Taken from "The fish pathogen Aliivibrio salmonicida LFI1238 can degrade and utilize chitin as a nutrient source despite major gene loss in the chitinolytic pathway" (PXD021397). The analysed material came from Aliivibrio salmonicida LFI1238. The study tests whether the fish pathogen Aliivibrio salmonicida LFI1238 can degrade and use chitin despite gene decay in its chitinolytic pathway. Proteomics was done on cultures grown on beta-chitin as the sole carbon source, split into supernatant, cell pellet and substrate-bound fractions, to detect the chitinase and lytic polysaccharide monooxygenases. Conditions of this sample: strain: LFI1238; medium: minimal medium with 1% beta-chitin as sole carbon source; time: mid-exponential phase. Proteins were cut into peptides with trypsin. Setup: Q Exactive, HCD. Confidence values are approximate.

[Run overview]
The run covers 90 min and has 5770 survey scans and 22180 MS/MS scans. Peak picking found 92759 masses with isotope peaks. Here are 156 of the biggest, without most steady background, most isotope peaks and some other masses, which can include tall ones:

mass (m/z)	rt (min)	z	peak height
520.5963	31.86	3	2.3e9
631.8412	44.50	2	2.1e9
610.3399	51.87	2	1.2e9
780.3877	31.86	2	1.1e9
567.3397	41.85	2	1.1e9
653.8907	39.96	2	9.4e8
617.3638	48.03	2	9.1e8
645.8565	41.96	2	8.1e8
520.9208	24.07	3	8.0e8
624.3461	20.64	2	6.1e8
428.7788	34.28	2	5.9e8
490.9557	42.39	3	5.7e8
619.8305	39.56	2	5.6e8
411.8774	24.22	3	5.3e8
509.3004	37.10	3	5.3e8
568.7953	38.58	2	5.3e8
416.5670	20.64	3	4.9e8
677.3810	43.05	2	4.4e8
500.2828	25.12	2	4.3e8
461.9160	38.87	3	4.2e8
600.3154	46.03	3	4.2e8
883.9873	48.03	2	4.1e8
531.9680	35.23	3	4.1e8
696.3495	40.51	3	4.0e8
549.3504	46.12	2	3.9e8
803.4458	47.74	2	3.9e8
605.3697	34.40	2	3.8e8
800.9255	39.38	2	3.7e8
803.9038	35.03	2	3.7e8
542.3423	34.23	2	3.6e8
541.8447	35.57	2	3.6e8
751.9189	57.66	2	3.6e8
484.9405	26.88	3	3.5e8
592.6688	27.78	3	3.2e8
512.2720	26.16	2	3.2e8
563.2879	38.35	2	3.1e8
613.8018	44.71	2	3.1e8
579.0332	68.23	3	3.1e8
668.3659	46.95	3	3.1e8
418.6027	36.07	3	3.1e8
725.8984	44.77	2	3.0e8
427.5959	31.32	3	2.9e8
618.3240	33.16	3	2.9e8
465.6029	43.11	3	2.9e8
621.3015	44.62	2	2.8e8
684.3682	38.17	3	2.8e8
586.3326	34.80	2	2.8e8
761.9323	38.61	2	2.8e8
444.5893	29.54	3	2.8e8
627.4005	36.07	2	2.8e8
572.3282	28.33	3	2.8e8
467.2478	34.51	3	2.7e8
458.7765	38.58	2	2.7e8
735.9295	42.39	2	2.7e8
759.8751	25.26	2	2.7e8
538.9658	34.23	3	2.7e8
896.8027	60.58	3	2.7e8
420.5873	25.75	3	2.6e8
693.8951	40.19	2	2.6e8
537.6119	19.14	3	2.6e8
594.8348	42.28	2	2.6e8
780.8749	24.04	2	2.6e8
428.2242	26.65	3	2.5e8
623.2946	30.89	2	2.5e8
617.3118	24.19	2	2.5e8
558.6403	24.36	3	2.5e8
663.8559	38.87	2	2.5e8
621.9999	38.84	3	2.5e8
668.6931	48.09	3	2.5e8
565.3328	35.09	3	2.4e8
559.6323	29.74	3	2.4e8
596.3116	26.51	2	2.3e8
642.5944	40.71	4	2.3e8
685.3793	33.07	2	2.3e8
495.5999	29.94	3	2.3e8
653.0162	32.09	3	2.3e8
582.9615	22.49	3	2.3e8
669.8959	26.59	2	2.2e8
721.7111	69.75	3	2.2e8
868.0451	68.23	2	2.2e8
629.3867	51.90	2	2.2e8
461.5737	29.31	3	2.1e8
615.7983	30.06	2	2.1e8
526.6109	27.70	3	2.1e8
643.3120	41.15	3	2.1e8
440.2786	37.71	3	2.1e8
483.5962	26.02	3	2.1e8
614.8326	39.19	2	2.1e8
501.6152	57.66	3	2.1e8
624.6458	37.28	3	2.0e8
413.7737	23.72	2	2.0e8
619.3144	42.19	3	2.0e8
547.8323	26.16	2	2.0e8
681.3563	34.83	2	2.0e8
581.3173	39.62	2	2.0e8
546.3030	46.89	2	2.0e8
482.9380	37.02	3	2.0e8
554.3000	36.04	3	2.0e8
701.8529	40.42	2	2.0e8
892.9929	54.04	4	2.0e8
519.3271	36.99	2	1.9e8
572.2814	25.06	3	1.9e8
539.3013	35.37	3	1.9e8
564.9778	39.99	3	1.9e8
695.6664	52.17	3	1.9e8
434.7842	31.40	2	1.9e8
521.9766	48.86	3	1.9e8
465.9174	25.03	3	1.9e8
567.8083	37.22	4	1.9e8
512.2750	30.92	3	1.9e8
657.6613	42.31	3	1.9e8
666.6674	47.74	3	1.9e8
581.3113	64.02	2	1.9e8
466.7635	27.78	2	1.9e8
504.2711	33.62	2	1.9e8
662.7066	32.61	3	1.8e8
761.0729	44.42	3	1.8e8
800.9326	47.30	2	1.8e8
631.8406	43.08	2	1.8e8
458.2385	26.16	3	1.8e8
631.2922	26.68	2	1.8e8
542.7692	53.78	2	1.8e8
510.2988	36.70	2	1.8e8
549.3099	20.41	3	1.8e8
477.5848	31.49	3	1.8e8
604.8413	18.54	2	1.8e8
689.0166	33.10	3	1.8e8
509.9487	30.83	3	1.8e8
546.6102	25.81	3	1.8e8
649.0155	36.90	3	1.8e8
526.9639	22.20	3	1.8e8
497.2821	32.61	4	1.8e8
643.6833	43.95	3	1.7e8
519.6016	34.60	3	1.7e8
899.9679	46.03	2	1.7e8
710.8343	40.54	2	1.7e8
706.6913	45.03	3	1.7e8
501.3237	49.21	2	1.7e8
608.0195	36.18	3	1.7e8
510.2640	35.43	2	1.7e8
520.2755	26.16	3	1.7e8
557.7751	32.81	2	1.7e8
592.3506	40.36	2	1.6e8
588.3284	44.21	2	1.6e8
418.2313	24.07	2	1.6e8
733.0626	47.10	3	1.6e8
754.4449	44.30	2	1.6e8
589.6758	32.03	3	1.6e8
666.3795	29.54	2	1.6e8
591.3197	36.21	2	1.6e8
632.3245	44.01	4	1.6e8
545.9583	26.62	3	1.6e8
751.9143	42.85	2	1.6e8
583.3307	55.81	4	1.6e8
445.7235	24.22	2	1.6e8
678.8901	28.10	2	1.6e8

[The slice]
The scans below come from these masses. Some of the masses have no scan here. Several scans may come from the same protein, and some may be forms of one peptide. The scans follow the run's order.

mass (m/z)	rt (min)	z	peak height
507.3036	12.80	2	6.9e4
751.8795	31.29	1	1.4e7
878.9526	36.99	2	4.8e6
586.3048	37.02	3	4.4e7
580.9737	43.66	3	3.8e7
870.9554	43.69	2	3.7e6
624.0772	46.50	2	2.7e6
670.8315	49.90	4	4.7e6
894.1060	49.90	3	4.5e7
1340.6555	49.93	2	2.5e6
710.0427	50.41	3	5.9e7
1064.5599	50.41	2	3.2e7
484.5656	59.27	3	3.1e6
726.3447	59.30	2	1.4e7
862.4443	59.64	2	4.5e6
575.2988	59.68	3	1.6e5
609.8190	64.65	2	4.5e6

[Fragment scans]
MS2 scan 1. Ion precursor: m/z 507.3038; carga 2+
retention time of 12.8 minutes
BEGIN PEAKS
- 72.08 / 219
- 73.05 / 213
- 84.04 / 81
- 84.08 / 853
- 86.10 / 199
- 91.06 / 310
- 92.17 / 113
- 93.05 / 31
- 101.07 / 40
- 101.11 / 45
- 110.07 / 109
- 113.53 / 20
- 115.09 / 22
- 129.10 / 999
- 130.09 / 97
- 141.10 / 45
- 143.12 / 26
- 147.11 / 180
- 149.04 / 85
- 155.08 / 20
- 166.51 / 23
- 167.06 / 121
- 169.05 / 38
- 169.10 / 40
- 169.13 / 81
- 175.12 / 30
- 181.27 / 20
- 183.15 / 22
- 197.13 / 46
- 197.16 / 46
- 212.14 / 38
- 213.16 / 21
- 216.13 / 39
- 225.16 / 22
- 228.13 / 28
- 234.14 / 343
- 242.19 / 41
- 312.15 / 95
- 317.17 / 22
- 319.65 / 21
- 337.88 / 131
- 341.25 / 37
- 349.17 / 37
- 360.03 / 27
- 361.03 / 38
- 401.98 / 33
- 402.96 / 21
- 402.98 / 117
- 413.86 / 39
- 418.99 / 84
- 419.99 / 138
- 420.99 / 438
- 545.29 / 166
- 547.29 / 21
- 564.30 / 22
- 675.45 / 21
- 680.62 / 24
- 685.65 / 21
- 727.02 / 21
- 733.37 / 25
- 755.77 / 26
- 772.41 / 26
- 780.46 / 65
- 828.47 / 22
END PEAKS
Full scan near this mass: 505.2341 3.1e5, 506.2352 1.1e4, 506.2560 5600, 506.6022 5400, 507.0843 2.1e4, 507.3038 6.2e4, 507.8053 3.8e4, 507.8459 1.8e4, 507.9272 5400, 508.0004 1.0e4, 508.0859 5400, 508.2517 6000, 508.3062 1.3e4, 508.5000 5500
Assignments: 129.10 [y1-H2O]; 84.08 [immonium K-NH3]; 234.14 [y2]; 72.08 [immonium V]; 86.10 [immonium L/I]; 147.11 [y1]; 545.29 [y5]; 130.09 [y1-NH3]; 312.15 [int. PVD]; 84.04 [immonium Q-NH3]; 780.46 [b7]; 101.11 [a1]; 242.19 [b2]; 101.07 [immonium Q]; 216.13 [y2-H2O]; 341.25 [b3]; 349.17 [y3]; 772.41 [y7]; 225.16 [b2-NH3]
Proposed sequence: KLVQPVDSK
Confidence in the match: 0.99
Next best: -
Protein: Iron(III) ABC transporter, periplasmic iron-compound-binding protein (fbpA, B6EL20)

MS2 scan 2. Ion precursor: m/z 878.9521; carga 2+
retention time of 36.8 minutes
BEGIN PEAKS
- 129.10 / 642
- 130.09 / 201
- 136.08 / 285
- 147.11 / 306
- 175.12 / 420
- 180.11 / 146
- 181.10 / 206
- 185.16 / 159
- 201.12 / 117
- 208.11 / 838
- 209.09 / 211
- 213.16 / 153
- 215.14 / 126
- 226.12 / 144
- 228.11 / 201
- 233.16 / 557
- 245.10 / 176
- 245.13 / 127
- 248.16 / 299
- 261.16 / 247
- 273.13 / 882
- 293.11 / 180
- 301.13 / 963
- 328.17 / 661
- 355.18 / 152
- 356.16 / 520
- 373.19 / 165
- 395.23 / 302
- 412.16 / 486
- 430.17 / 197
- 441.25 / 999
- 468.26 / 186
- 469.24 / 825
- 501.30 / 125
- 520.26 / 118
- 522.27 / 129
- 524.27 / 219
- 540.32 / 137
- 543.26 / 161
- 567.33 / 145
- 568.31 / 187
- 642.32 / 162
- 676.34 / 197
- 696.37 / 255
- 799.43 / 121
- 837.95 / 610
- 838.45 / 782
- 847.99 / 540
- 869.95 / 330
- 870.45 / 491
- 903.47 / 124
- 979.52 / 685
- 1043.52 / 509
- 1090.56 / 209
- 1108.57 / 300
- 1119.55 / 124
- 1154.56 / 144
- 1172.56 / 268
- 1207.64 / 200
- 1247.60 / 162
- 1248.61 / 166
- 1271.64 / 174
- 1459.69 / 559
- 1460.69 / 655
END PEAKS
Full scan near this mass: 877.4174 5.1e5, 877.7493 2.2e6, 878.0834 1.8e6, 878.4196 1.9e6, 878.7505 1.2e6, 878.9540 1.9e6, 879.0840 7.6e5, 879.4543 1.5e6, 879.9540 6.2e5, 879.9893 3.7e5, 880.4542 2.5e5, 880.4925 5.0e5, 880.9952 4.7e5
Assignments: 208.11 [b2-H2O]; 469.24 [b4-NH3]; 979.52 [y8-CH4SO]; 129.10 [y1-H2O]; 356.16 [b3-NH3]; 1043.52 [y8]; 870.45 [prec-NH3^2]; 869.95 [prec-H2O^2]; 147.11 [y1]; 395.23 [y3]; 1108.57 [y9-CH4SO]; 248.16 [y2]; 1172.56 [y9]; 696.37 [b6-H2O]; 524.27 [y4]; 209.09 [b2-NH3]; 130.09 [y1-NH3]; 1207.64 [y10-CH4SO]; 568.31 [b5-NH3]; 468.26 [b4-H2O]; 1271.64 [y10]; 373.19 [b3]; 355.18 [b3-H2O]; 567.33 [b5-H2O]; 226.12 [b2]; 1154.56 [y9-H2O]; 522.27 [y8^2]; 799.43 [y6]; 520.26 [int. PM[Oxidation]FK]
Proposed sequence: QPFLVEPM[Oxidation]FKEFTK
Confidence in the match: 0.99
Next best: -
Protein: Iron(III) ABC transporter, periplasmic iron-compound-binding protein (fbpA, B6EL20)
Probably co-isolated: HYEIVFM[Oxidation]VHPDQSEQVAGMIER (3+, m/z 877.75): 175.12 [y1]; 301.13 [b2]; 430.17 [b3]; 543.26 [b4]; 642.32 [b5]; 676.34 [y6]; 903.47 [y8]; 1119.55 [y10]; 1247.60 [y11]; 1459.69 [y13]

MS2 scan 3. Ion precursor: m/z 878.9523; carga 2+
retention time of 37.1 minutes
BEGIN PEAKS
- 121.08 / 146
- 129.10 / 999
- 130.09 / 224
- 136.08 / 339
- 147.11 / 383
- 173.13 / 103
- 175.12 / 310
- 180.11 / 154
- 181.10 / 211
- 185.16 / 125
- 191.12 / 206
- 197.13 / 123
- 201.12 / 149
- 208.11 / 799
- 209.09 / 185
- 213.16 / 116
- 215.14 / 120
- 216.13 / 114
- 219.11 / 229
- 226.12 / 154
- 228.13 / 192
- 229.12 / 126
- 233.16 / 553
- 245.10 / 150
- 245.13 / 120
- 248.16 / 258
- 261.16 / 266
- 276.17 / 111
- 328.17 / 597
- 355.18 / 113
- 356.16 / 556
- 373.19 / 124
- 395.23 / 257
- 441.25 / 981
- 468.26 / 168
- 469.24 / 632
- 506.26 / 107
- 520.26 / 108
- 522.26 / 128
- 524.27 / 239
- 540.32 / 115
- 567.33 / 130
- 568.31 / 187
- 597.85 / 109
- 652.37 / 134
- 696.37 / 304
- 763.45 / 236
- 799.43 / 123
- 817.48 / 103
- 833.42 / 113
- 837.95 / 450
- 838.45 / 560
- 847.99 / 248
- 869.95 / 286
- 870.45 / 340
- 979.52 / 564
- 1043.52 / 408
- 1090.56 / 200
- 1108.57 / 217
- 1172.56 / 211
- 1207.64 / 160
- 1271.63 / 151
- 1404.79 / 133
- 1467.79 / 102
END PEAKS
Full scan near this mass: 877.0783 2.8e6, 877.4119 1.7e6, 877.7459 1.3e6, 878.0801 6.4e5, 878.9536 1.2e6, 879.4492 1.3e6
Same precursor as scan 2 and at about the same time. The peaks in common include that scan's y2, y3, y4, y6, y8, y8^2, y9 and y10.
Assignments: 129.10 [y1-H2O]; 208.11 [b2-H2O]; 469.24 [b4-NH3]; 979.52 [y8-CH4SO]; 356.16 [b3-NH3]; 1043.52 [y8]; 147.11 [y1]; 870.45 [prec-H2O^2+i]; 696.37 [b6-H2O]; 869.95 [prec-H2O^2]; 248.16 [y2]; 395.23 [y3]; 524.27 [y4]; 130.09 [y1-NH3]; 1108.57 [y9-CH4SO]; 1172.56 [y9]; 568.31 [b5-NH3]; 209.09 [b2-NH3]; 468.26 [b4-H2O]; 1207.64 [y10-CH4SO]; 226.12 [b2]; 1271.63 [y10]; 652.37 [y5]; 567.33 [b5-H2O]; 522.26 [y8^2]; 373.19 [b3]; 799.43 [y6]; 355.18 [b3-H2O]; 520.26 [int. PM[Oxidation]FK]; 506.26 [y4-H2O]; 1467.79 [y12-CH4SO]
Proposed sequence: QPFLVEPM[Oxidation]FKEFTK
Confidence in the match: 0.99
Next best: -
Protein: Iron(III) ABC transporter, periplasmic iron-compound-binding protein (fbpA, B6EL20)

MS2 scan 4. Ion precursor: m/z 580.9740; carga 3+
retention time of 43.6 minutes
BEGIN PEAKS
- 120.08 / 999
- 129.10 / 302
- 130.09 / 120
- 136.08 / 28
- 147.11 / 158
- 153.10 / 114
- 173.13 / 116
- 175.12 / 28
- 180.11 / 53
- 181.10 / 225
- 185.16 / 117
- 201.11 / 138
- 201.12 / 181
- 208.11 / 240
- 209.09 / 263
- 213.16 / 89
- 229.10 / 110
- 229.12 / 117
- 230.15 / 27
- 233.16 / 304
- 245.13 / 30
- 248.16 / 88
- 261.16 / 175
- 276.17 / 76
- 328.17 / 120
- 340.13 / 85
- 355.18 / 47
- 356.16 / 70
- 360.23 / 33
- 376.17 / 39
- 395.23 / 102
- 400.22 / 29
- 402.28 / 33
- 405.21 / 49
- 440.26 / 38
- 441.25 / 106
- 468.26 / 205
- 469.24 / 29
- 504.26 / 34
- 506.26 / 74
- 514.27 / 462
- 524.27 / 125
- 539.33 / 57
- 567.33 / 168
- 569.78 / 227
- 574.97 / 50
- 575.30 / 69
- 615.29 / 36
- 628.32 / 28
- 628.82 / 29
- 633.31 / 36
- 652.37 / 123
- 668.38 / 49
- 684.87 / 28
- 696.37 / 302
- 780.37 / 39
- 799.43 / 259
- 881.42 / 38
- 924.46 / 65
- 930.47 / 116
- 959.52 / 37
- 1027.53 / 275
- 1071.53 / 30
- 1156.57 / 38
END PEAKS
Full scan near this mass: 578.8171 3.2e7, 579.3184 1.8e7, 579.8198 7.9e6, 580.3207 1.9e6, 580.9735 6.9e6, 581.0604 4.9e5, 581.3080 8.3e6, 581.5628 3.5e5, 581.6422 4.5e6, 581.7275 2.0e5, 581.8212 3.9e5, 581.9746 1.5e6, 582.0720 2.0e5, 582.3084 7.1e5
Compared with scan 2, this peptide measures about 15.99 Da lighter. The peaks in common include scan 2's y1, y2, y3, y4 and y6. Shifted by that mass, divided by the ion's charge: that scan's y8 to 1027.53, y8^2 to 514.27, y9 to 1156.57.
Assignments: 120.08 [immonium F]; 514.27 [y8^2]; 233.16 [int. FL-CO]; 129.10 [y1-H2O]; 696.37 [b6-H2O]; 1027.53 [y8]; 209.09 [b2-NH3]; 799.43 [y6]; 208.11 [b2-H2O]; 569.78 [y9-H2O^2]; 468.26 [b4-H2O]; 201.12 [int. VE-CO]; 261.16 [int. FL]; 567.33 [b5-H2O]; 147.11 [y1]; 201.11 [int. PM-CO]; 524.27 [y4]; 652.37 [y5]; 130.09 [y1-NH3]; 229.12 [int. VE]; 185.16 [int. LV-CO]; 930.47 [y7]; 229.10 [int. PM]; 395.23 [y3]; 213.16 [int. LV]; 248.16 [y2]; 276.17 [int. FK]; 506.26 [y4-H2O]; 356.16 [b3-NH3]; 575.30 [prec-H2O^3+i]; 924.46 [b8-H2O]; 574.97 [prec-H2O^3]; 405.21 [int. FKE]; 355.18 [b3-H2O]; 376.17 [int. PMF]; 780.37 [int. PMFKEF]; 1156.57 [y9]; 633.31 [int. PMFKE]; 504.26 [int. PMFK]; 360.23 [int. FLV]; 245.13 [int. PF]; 1071.53 [b9-H2O]; 469.24 [b4-NH3]; 400.22 [y6^2]; 628.82 [y10^2+i]; 628.32 [y10^2]; 684.87 [y11^2]; 230.15 [y2-H2O]
Proposed sequence: QPFLVEPMFKEFTK
Confidence in the match: 0.99
Next best: -
Protein: Iron(III) ABC transporter, periplasmic iron-compound-binding protein (fbpA, B6EL20)

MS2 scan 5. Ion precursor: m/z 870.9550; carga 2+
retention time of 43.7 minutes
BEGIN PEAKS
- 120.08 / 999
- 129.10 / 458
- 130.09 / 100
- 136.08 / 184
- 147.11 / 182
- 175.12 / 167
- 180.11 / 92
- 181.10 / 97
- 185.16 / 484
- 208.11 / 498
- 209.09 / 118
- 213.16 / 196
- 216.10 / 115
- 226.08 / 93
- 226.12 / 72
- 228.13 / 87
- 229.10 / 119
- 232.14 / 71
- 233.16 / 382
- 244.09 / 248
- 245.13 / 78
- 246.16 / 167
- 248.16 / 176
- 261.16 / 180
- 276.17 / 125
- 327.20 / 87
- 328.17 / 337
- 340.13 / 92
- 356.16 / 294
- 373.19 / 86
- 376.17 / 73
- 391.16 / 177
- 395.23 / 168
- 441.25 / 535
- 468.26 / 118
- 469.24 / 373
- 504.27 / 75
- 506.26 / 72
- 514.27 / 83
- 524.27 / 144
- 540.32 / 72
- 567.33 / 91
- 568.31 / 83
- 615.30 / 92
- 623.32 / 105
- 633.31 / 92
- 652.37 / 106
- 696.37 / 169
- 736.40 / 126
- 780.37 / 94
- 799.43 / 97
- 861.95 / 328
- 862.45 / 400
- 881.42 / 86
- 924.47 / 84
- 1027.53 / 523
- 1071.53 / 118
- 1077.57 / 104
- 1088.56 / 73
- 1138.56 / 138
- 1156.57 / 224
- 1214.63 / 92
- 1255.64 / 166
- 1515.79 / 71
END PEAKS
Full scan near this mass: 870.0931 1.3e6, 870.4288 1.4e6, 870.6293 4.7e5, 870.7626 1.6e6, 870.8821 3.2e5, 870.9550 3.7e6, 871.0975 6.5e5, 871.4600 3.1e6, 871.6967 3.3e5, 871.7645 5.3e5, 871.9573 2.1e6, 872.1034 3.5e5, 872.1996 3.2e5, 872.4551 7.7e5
Same neutral mass as scan 4, at another charge and at about the same time. Shared peaks include that scan's y2, y3, y4, y5, y6, y8, y8^2 and y9.
Assignments: 120.08 [immonium F]; 1027.53 [y8]; 208.11 [b2-H2O]; 129.10 [y1-H2O]; 862.45 [prec-H2O^2+i]; 233.16 [int. FL-CO]; 469.24 [b4-NH3]; 861.95 [prec-H2O^2]; 356.16 [b3-NH3]; 1156.57 [y9]; 147.11 [y1]; 261.16 [int. FL]; 248.16 [y2]; 696.37 [b6-H2O]; 395.23 [y3]; 1255.64 [y10]; 524.27 [y4]; 1138.56 [y9-H2O]; 276.17 [int. FK]; 229.10 [int. PM]; 209.09 [b2-NH3]; 468.26 [b4-H2O]; 1071.53 [b9-H2O]; 652.37 [y5]; 130.09 [y1-NH3]; 799.43 [y6]; 780.37 [int. PMFKEF]; 633.31 [int. PMFKE]; 567.33 [b5-H2O]; 373.19 [b3]; 924.47 [b8-H2O]; 568.31 [b5-NH3]; 514.27 [y8^2]; 245.13 [int. PF]; 504.27 [int. PMFK]; 376.17 [int. PMF]; 226.12 [b2]; 506.26 [y4-H2O]; 1515.79 [y12]
Proposed sequence: QPFLVEPMFKEFTK
Confidence in the match: 0.99
Next best: -
Protein: Iron(III) ABC transporter, periplasmic iron-compound-binding protein (fbpA, B6EL20)
Probably co-isolated: VINEFIEYQEEHNQVLTFEAR (3+, m/z 870.09): 175.12 [y1]; 213.16 [b2]; 246.16 [y2]; 327.20 [b3]; 623.32 [y5]; 736.40 [y6]; 1077.57 [y9]; 1214.63 [y10]

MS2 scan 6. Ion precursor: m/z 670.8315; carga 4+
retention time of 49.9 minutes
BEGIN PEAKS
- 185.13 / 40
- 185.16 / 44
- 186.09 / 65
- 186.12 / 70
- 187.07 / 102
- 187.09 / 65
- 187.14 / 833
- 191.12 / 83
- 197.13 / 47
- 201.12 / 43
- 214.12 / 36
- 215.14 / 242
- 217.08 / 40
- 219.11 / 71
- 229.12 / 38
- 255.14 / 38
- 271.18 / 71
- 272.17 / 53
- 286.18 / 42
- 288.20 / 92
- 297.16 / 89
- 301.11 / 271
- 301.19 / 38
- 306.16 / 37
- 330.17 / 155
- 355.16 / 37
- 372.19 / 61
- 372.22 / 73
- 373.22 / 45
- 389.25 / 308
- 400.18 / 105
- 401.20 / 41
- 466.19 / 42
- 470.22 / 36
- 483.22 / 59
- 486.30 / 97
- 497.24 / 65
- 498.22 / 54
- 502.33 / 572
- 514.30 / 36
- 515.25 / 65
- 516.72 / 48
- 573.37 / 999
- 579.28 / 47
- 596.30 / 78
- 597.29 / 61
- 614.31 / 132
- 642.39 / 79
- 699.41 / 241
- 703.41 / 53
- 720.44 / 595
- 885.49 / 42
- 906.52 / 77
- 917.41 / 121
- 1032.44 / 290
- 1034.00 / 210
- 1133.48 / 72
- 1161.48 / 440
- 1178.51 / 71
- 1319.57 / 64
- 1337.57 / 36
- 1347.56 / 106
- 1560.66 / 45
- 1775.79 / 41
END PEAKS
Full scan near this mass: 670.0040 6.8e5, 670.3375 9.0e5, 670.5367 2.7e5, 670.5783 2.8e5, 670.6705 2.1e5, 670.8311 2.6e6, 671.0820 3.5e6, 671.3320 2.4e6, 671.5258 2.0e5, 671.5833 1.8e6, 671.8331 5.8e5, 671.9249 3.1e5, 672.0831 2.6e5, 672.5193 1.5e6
Assignments: 573.37 [y5]; 187.14 [a2]; 720.44 [y6]; 502.33 [y4]; 389.25 [y3]; 301.11 [int. DAN]; 215.14 [b2]; 1034.00 [y17^2]; 330.17 [b3]; 614.31 [b6]; 400.18 [int. DANV]; 187.07 [int. DA]; 288.20 [y2]; 297.16 [int. PAQ]; 191.12 [int. FA-CO]; 596.30 [b6-H2O]; 906.52 [y7]; 372.22 [y3-NH3]; 271.18 [y2-NH3]; 219.11 [int. FA]; 186.12 [y3-H2O^2]; 186.09 [int. AN]; 515.25 [b5]; 497.24 [b5-H2O]; 597.29 [b6-NH3]; 498.22 [b5-NH3]; 703.41 [y6-NH3]; 197.13 [b2-H2O]; 201.12 [int. ID-CO]; 286.18 [int. ALT]; 401.20 [b4]; 185.13 [int. AL]; 229.12 [int. ID]; 214.12 [int. NV]
Proposed sequence: TIDANVPAQYRDADDEWFALTLR
Confidence in the match: 0.99
Next best: -
Protein: Iron(III) ABC transporter, periplasmic iron-compound-binding protein (fbpA, B6EL20)
Probably co-isolated: AGAQSVM[Oxidation]VFDTWGGVLTPR (3+, m/z 670.00): 272.17 [y2]; 373.22 [y3]; 486.30 [y4]; 642.39 [y6]; 699.41 [y7]; 885.49 [y8]

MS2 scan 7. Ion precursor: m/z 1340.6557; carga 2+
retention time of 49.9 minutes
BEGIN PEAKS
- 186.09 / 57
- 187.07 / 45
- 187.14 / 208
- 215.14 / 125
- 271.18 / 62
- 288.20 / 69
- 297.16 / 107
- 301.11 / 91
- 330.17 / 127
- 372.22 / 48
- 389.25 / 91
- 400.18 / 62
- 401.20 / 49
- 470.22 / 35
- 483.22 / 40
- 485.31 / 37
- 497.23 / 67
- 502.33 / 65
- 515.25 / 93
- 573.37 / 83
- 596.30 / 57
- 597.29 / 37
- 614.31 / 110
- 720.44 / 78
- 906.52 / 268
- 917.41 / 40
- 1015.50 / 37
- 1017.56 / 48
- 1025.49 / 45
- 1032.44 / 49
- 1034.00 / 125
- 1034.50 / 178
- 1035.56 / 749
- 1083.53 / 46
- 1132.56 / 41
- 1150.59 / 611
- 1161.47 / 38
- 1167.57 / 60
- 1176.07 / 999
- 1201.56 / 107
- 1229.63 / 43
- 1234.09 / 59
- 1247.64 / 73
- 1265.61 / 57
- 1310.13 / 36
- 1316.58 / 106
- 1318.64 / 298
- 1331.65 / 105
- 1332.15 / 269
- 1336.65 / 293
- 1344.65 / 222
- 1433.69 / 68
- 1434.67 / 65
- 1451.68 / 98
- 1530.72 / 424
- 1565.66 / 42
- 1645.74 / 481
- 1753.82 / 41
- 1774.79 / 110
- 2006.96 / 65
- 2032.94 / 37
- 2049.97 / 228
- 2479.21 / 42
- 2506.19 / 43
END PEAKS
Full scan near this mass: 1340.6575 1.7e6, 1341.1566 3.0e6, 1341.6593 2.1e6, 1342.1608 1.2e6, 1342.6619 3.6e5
Same neutral mass as scan 6, at another charge and at about the same time. Shared peaks include scan 6's b6, y2, y3, y4, y5, y6, y7 and y17^2.
Assignments: 1176.07 [y20^2]; 1035.56 [y8]; 1150.59 [y9]; 1645.74 [b15]; 1530.72 [b14]; 1318.64 [y11-H2O]; 1336.65 [y11]; 1332.15 [prec-NH3^2]; 906.52 [y7]; 2049.97 [y17-NH3]; 1344.65 [b12]; 187.14 [a2]; 1034.50 [y17^2+i]; 330.17 [b3]; 215.14 [b2]; 1034.00 [y17^2]; 614.31 [b6]; 1774.79 [b16]; 297.16 [int. PAQ]; 1331.65 [prec-H2O^2]; 1451.68 [y12]; 515.25 [b5]; 301.11 [int. DAN]; 389.25 [y3]; 573.37 [y5]; 720.44 [y6]; 288.20 [y2]; 497.23 [b5-H2O]; 502.33 [y4]; 400.18 [int. DANV]; 271.18 [y2-NH3]; 1167.57 [y20-NH3^2]; 186.09 [int. AN]; 596.30 [b6-H2O]; 1265.61 [y10]; 401.20 [b4]; 372.22 [y3-NH3]; 1017.56 [y8-H2O]; 1083.53 [y18^2]; 1025.49 [y17-NH3^2]; 187.07 [int. DA]; 2506.19 [b22]; 1229.63 [b11]; 1753.82 [y14-NH3]; 597.29 [b6-NH3]; 485.31 [y4-NH3]
Proposed sequence: TIDANVPAQYRDADDEWFALTLR
Confidence in the match: 0.99
Next best: -
Protein: Iron(III) ABC transporter, periplasmic iron-compound-binding protein (fbpA, B6EL20)

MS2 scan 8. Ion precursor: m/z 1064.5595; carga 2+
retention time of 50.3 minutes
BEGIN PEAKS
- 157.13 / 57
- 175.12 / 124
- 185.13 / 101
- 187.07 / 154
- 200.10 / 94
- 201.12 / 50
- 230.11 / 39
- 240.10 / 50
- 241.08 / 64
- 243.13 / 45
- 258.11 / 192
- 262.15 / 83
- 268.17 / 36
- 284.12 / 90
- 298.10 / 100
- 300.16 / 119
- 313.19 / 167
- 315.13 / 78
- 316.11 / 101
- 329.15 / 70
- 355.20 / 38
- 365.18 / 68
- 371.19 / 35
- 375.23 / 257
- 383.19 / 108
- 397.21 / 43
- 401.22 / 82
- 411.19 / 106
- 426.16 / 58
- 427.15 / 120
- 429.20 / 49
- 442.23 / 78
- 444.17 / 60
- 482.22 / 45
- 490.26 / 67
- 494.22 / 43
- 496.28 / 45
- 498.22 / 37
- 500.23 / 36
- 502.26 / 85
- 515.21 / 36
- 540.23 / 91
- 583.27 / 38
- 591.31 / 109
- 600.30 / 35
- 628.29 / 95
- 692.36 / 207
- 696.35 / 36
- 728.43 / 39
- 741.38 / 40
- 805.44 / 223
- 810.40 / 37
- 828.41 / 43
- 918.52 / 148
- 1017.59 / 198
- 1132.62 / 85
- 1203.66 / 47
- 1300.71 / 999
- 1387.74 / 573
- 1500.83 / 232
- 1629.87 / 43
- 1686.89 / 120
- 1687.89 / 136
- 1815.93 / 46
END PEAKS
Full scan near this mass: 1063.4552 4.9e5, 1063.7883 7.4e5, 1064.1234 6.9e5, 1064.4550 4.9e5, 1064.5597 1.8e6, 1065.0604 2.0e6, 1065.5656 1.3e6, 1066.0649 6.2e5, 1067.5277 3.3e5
Assignments: 1300.71 [y12]; 1387.74 [y13]; 375.23 [y3]; 1500.83 [y14]; 805.44 [y7]; 692.36 [y6]; 1017.59 [y9]; 258.11 [int. QE]; 313.19 [b3]; 187.07 [int. EG]; 918.52 [y8]; 1687.89 [y16+i]; 175.12 [y1]; 1686.89 [y16]; 300.16 [int. GEL]; 591.31 [y5]; 383.19 [int. PADV]; 185.13 [b2]; 316.11 [int. EGE]; 298.10 [int. EGE-H2O]; 628.29 [b6]; 200.10 [int. AQ]; 284.12 [int. PAD]; 1132.62 [y10]; 262.15 [y2]; 442.23 [b4]; 315.13 [int. QEG]; 329.15 [int. AQE]; 490.26 [y4]; 444.17 [int. QEGE]; 157.13 [a2]; 240.10 [int. QE-H2O]; 201.12 [int. LS]; 429.20 [int. EGEL]; 1203.66 [y11]; 1815.93 [y17]; 243.13 [int. EL]; 496.28 [int. PADVI]; 482.22 [b5-NH3]; 1629.87 [y15]; 828.41 [b8]; 741.38 [b7]; 230.11 [int. QE-CO]; 810.40 [b8-H2O]; 600.30 [a6]
Proposed sequence: LAQEGELSPADVILTTDISR
Confidence in the match: 0.99
Next best: -
Protein: Iron(III) ABC transporter, periplasmic iron-compound-binding protein (fbpA, B6EL20)

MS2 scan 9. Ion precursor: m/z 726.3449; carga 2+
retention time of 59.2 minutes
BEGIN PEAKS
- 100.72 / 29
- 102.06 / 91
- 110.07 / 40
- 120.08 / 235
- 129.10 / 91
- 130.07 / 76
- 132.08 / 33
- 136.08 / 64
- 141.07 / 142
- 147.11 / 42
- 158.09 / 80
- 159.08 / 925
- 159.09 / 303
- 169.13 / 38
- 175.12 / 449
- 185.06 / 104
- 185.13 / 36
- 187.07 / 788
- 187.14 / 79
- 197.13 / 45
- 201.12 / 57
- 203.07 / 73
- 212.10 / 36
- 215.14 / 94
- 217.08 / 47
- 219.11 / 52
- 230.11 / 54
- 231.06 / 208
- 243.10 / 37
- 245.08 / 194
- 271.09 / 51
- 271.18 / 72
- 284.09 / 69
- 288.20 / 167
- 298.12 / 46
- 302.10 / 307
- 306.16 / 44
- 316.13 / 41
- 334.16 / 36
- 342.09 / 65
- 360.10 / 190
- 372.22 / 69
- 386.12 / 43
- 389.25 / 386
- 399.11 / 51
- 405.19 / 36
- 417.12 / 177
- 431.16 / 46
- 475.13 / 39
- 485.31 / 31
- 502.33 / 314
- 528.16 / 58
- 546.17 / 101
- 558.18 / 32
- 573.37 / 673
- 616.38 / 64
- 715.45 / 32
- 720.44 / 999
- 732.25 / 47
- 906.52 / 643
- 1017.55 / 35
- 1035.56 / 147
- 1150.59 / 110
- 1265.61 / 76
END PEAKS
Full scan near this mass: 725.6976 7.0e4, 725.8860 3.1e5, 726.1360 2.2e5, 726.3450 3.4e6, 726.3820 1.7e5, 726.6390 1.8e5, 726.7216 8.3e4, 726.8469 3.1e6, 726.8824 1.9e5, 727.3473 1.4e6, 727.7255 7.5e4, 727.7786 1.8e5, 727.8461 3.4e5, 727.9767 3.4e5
Against scan 7, the neutral mass is about 1228.62 Da lighter. The peaks in common include that scan's y3, y4, y5, y6, y7, y8, y9 and y10. Shifted by that mass: scan 7's b14 to 302.10 (b3 here), b15 to 417.12 (b4 here), b16 to 546.17 (b5 here).
Assignments: 720.44 [y6]; 159.08 [a2]; 187.07 [b2]; 573.37 [y5]; 906.52 [y7]; 175.12 [y1]; 389.25 [y3]; 502.33 [y4]; 302.10 [b3]; 159.09 [immonium W]; 120.08 [immonium F]; 231.06 [int. DD]; 245.08 [int. DE]; 360.10 [int. DDE]; 417.12 [b4]; 288.20 [y2]; 1035.56 [y8]; 1150.59 [y9]; 546.17 [b5]; 215.14 [int. LT]; 102.06 [immonium E]; 158.09 [y1-NH3]; 187.14 [int. LT-CO]; 1265.61 [y10]; 203.07 [int. DD-CO]; 271.18 [y2-NH3]; 372.22 [y3-NH3]; 284.09 [b3-H2O]; 342.09 [int. DDE-H2O]; 528.16 [b5-H2O]; 219.11 [int. FA]; 399.11 [b4-H2O]; 217.08 [int. DE-CO]; 732.25 [b6]; 298.12 [int. EW-H2O]; 197.13 [int. LT-H2O]; 306.16 [int. WF-CO]; 316.13 [int. EW]; 405.19 [int. WFA]; 334.16 [int. WF]; 185.13 [int. AL]; 1017.55 [y8-H2O]; 485.31 [y4-NH3]
Proposed sequence: DADDEWFALTLR
Confidence in the match: 0.99
Next best: -
Protein: Iron(III) ABC transporter, periplasmic iron-compound-binding protein (fbpA, B6EL20)

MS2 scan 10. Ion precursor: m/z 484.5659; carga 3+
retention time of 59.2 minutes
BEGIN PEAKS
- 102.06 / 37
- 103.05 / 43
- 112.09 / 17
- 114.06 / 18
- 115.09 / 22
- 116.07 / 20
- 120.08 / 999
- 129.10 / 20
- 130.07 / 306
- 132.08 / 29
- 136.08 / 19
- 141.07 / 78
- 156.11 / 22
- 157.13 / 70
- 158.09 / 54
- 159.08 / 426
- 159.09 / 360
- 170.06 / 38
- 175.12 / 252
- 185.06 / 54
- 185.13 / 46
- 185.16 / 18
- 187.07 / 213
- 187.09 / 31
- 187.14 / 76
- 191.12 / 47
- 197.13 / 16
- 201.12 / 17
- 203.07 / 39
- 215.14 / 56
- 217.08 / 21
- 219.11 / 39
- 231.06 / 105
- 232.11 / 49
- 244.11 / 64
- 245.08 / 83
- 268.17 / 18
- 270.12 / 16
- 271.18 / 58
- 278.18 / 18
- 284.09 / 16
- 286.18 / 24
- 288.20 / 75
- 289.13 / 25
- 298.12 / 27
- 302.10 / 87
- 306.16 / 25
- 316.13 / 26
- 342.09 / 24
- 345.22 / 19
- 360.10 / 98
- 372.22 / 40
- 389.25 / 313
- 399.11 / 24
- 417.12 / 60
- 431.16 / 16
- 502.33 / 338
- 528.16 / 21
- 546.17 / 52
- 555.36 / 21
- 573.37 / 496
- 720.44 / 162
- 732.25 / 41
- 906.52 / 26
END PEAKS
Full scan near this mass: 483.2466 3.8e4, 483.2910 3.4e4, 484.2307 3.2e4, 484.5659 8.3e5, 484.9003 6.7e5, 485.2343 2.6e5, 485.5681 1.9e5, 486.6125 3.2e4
The same neutral mass as scan 9, in a different charge state and at about the same time. Recurring here: that scan's b6, y1, y2, y3, y4, y5, y6 and y7.
Assignments: 120.08 [immonium F]; 573.37 [y5]; 159.08 [a2]; 159.09 [immonium W]; 502.33 [y4]; 389.25 [y3]; 175.12 [y1]; 187.07 [b2]; 720.44 [y6]; 231.06 [int. DD]; 360.10 [int. DDE]; 302.10 [b3]; 245.08 [int. DE]; 187.14 [int. LT-CO]; 288.20 [y2]; 157.13 [int. AL-CO]; 417.12 [b4]; 271.18 [y2-NH3]; 215.14 [int. LT]; 158.09 [y1-NH3]; 546.17 [b5]; 191.12 [int. FA-CO]; 185.13 [int. AL]; 732.25 [b6]; 372.22 [y3-NH3]; 203.07 [int. DD-CO]; 219.11 [int. FA]; 102.06 [immonium E]; 298.12 [int. EW-H2O]; 906.52 [y7]; 316.13 [int. EW]; 286.18 [int. ALT]; 399.11 [b4-H2O]; 342.09 [int. DDE-H2O]; 528.16 [b5-H2O]; 217.08 [int. DE-CO]; 555.36 [y5-H2O]; 268.17 [int. ALT-H2O]; 278.18 [y5-H2O^2]; 112.09 [immonium R-NH3]; 284.09 [b3-H2O]; 197.13 [int. LT-H2O]; 431.16 [int. DEW]
Proposed sequence: DADDEWFALTLR
Confidence in the match: 0.99
Next best: -
Protein: Iron(III) ABC transporter, periplasmic iron-compound-binding protein (fbpA, B6EL20)

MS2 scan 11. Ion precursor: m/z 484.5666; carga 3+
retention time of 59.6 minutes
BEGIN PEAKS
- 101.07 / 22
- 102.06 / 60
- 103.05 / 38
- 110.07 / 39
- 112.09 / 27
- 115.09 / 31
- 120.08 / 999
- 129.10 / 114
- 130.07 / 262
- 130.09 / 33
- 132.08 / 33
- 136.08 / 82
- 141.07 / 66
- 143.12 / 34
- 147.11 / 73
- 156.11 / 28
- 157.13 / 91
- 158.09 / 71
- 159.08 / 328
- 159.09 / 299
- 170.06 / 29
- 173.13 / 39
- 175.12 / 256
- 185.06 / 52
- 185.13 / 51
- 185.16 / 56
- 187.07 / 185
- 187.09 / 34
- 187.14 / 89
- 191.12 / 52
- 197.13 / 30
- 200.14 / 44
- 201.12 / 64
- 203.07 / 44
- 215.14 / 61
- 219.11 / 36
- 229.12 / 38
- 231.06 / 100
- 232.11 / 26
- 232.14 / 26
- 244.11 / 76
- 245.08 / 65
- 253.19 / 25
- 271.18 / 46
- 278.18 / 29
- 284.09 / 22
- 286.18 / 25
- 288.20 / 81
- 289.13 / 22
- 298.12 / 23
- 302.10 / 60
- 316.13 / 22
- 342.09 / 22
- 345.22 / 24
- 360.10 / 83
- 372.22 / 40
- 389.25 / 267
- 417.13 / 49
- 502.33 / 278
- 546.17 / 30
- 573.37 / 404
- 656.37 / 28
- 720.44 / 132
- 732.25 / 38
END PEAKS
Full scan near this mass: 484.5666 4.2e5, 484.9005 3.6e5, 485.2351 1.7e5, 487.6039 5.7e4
Same precursor as scan 10 and at about the same time. The peaks in common include that scan's b5, b6, y1, y2, y3, y4, y5 and y6.
Assignments: 120.08 [immonium F]; 573.37 [y5]; 159.08 [a2]; 159.09 [immonium W]; 502.33 [y4]; 389.25 [y3]; 175.12 [y1]; 187.07 [b2]; 720.44 [y6]; 231.06 [int. DD]; 157.13 [int. AL-CO]; 187.14 [int. LT-CO]; 360.10 [int. DDE]; 288.20 [y2]; 158.09 [y1-NH3]; 245.08 [int. DE]; 215.14 [int. LT]; 102.06 [immonium E]; 302.10 [b3]; 191.12 [int. FA-CO]; 185.13 [int. AL]; 417.13 [b4]; 271.18 [y2-NH3]; 203.07 [int. DD-CO]; 372.22 [y3-NH3]; 732.25 [b6]; 219.11 [int. FA]; 546.17 [b5]; 197.13 [int. LT-H2O]; 278.18 [y5-H2O^2]; 112.09 [immonium R-NH3]; 286.18 [int. ALT]; 298.12 [int. EW-H2O]; 316.13 [int. EW]; 284.09 [b3-H2O]; 342.09 [int. DDE-H2O]
Proposed sequence: DADDEWFALTLR
Confidence in the match: 0.99
Next best: -
Protein: Iron(III) ABC transporter, periplasmic iron-compound-binding protein (fbpA, B6EL20)

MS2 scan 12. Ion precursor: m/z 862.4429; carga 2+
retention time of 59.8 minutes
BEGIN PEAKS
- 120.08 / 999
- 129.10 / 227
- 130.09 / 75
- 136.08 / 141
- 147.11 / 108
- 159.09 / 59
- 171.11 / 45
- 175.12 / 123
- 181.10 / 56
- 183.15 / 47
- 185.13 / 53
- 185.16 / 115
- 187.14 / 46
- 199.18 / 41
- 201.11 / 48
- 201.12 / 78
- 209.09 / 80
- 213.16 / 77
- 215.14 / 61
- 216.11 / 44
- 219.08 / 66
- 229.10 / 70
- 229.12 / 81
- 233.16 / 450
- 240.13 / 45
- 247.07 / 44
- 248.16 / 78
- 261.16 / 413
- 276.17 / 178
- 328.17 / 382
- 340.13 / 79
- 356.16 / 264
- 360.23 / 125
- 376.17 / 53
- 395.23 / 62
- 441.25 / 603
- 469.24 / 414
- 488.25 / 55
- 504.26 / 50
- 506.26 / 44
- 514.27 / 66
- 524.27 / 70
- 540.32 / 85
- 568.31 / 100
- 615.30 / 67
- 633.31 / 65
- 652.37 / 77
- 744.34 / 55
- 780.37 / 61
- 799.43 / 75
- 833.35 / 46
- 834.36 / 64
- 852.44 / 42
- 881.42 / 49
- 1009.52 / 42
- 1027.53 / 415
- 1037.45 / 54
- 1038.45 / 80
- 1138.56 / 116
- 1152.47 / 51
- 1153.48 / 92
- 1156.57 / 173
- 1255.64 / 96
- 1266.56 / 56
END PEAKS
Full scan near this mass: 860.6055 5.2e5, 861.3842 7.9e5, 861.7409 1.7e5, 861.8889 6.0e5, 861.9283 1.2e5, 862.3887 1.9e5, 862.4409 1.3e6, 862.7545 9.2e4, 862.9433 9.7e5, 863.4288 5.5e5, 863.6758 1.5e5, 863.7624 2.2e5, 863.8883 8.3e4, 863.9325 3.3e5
Against scan 5, this peptide measures about 17.02 Da lighter. Shared peaks include scan 5's y3, y4, y5, y6, y8, y8^2, y9 and y10. Shifted by that mass: that scan's b2 to 209.09, b3 to 356.16.
Assignments: 120.08 [immonium F]; 441.25 [a4]; 233.16 [int. FL-CO]; 1027.53 [y8]; 469.24 [b4]; 261.16 [int. FL]; 328.17 [a3]; 356.16 [b3]; 129.10 [y1-H2O]; 1156.57 [y9]; 360.23 [int. FLV]; 1138.56 [y9-H2O]; 185.16 [int. LV-CO]; 147.11 [y1]; 568.31 [b5]; 1255.64 [y10]; 540.32 [a5]; 229.12 [int. VE]; 209.09 [b2]; 201.12 [int. VE-CO]; 248.16 [y2]; 213.16 [int. LV]; 652.37 [y5]; 130.09 [y1-NH3]; 799.43 [y6]; 524.27 [y4]; 229.10 [int. PM]; 514.27 [y8^2]; 633.31 [int. PMFKE]; 395.23 [y3]; 780.37 [int. PMFKEF]; 181.10 [a2]; 376.17 [int. PMF]; 504.26 [int. PMFK]; 201.11 [int. PM-CO]; 506.26 [y4-H2O]; 1009.52 [y8-H2O]
Proposed sequence: [Gln->pyro-Glu]-QPFLVEPMFKEFTK
Confidence in the match: 0.99
Next best: -
Protein: Iron(III) ABC transporter, periplasmic iron-compound-binding protein (fbpA, B6EL20)

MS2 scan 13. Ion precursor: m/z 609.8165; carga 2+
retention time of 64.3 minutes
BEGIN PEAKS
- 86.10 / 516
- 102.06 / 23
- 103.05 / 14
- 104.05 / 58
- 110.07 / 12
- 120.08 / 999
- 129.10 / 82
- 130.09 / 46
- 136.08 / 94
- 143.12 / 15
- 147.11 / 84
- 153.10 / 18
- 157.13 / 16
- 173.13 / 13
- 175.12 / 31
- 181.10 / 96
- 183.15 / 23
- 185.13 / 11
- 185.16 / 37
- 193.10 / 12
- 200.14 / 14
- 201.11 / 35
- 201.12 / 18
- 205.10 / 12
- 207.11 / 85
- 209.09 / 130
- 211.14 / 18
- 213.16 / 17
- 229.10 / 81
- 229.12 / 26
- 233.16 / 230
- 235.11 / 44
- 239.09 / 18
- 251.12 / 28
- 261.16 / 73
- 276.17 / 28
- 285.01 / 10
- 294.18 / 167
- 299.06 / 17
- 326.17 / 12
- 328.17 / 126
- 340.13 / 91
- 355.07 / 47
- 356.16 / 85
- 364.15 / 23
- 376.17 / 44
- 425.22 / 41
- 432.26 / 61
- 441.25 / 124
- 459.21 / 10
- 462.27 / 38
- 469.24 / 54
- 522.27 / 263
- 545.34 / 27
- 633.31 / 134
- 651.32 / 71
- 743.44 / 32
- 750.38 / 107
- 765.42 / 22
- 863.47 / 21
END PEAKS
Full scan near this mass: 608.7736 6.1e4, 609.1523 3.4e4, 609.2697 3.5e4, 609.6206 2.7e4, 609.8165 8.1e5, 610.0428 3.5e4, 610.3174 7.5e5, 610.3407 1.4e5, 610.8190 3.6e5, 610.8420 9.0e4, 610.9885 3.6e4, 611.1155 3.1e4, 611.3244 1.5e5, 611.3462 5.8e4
Relative to scan 12, this peptide measures about 505.25 Da lighter. The peaks in common include scan 12's b2, b3, b4 and y1. Moved by the same mass: that scan's y6 to 294.18 (y2 here), y8 to 522.27 (y4 here), y9 to 651.32 (y5 here), y10 to 750.38 (y6 here).
Assignments: 120.08 [immonium F]; 86.10 [immonium L/I]; 522.27 [y4]; 233.16 [int. FL-CO]; 294.18 [y2]; 633.31 [y5-H2O]; 209.09 [b2]; 328.17 [a3]; 441.25 [a4]; 750.38 [y6]; 181.10 [a2]; 356.16 [b3]; 147.11 [y1]; 129.10 [y1-H2O]; 229.10 [int. PM]; 261.16 [int. FL]; 651.32 [y5]; 104.05 [immonium M]; 469.24 [b4]; 130.09 [y1-NH3]; 376.17 [int. PMF]; 425.22 [y3]; 185.16 [int. LV-CO]; 201.11 [int. PM-CO]; 276.17 [y2-H2O]; 229.12 [int. VE]; 102.06 [immonium E]; 863.47 [y7]; 201.12 [int. VE-CO]; 213.16 [int. LV]; 326.17 [int. VEP]
Proposed sequence: [Gln->pyro-Glu]-QPFLVEPMFK
Confidence in the match: 0.99
Next best: -
Protein: Iron(III) ABC transporter, periplasmic iron-compound-binding protein (fbpA, B6EL20)

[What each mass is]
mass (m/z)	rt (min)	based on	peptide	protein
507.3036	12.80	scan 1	KLVQPVDSK	fbpA
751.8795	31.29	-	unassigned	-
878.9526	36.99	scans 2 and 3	QPFLVEPM[Oxidation]FKEFTK	fbpA
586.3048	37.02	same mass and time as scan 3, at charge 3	QPFLVEPM[Oxidation]FKEFTK	fbpA
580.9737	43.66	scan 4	QPFLVEPMFKEFTK	fbpA
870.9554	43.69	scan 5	QPFLVEPMFKEFTK	fbpA
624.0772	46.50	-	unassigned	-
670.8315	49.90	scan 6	TIDANVPAQYRDADDEWFALTLR	fbpA
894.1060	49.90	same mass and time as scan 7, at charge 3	TIDANVPAQYRDADDEWFALTLR	fbpA
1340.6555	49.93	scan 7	TIDANVPAQYRDADDEWFALTLR	fbpA
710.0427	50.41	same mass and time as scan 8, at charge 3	LAQEGELSPADVILTTDISR	fbpA
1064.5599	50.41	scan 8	LAQEGELSPADVILTTDISR	fbpA
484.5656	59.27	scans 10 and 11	DADDEWFALTLR	fbpA
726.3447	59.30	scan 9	DADDEWFALTLR	fbpA
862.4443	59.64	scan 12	[Gln->pyro-Glu]-QPFLVEPMFKEFTK	fbpA
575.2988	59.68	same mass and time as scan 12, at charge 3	[Gln->pyro-Glu]-QPFLVEPMFKEFTK	fbpA
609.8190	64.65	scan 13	[Gln->pyro-Glu]-QPFLVEPMFK	fbpA

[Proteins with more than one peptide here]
- Scans 1, 2, 3, 4, 5, 6, 7, 8, 9, 10, 11, 12 and 13: 6 peptides of Iron(III) ABC transporter, periplasmic iron-compound-binding protein (fbpA, B6EL20). These scans cover residues 32-45, 64-83 and 91-122 of its 337 residues.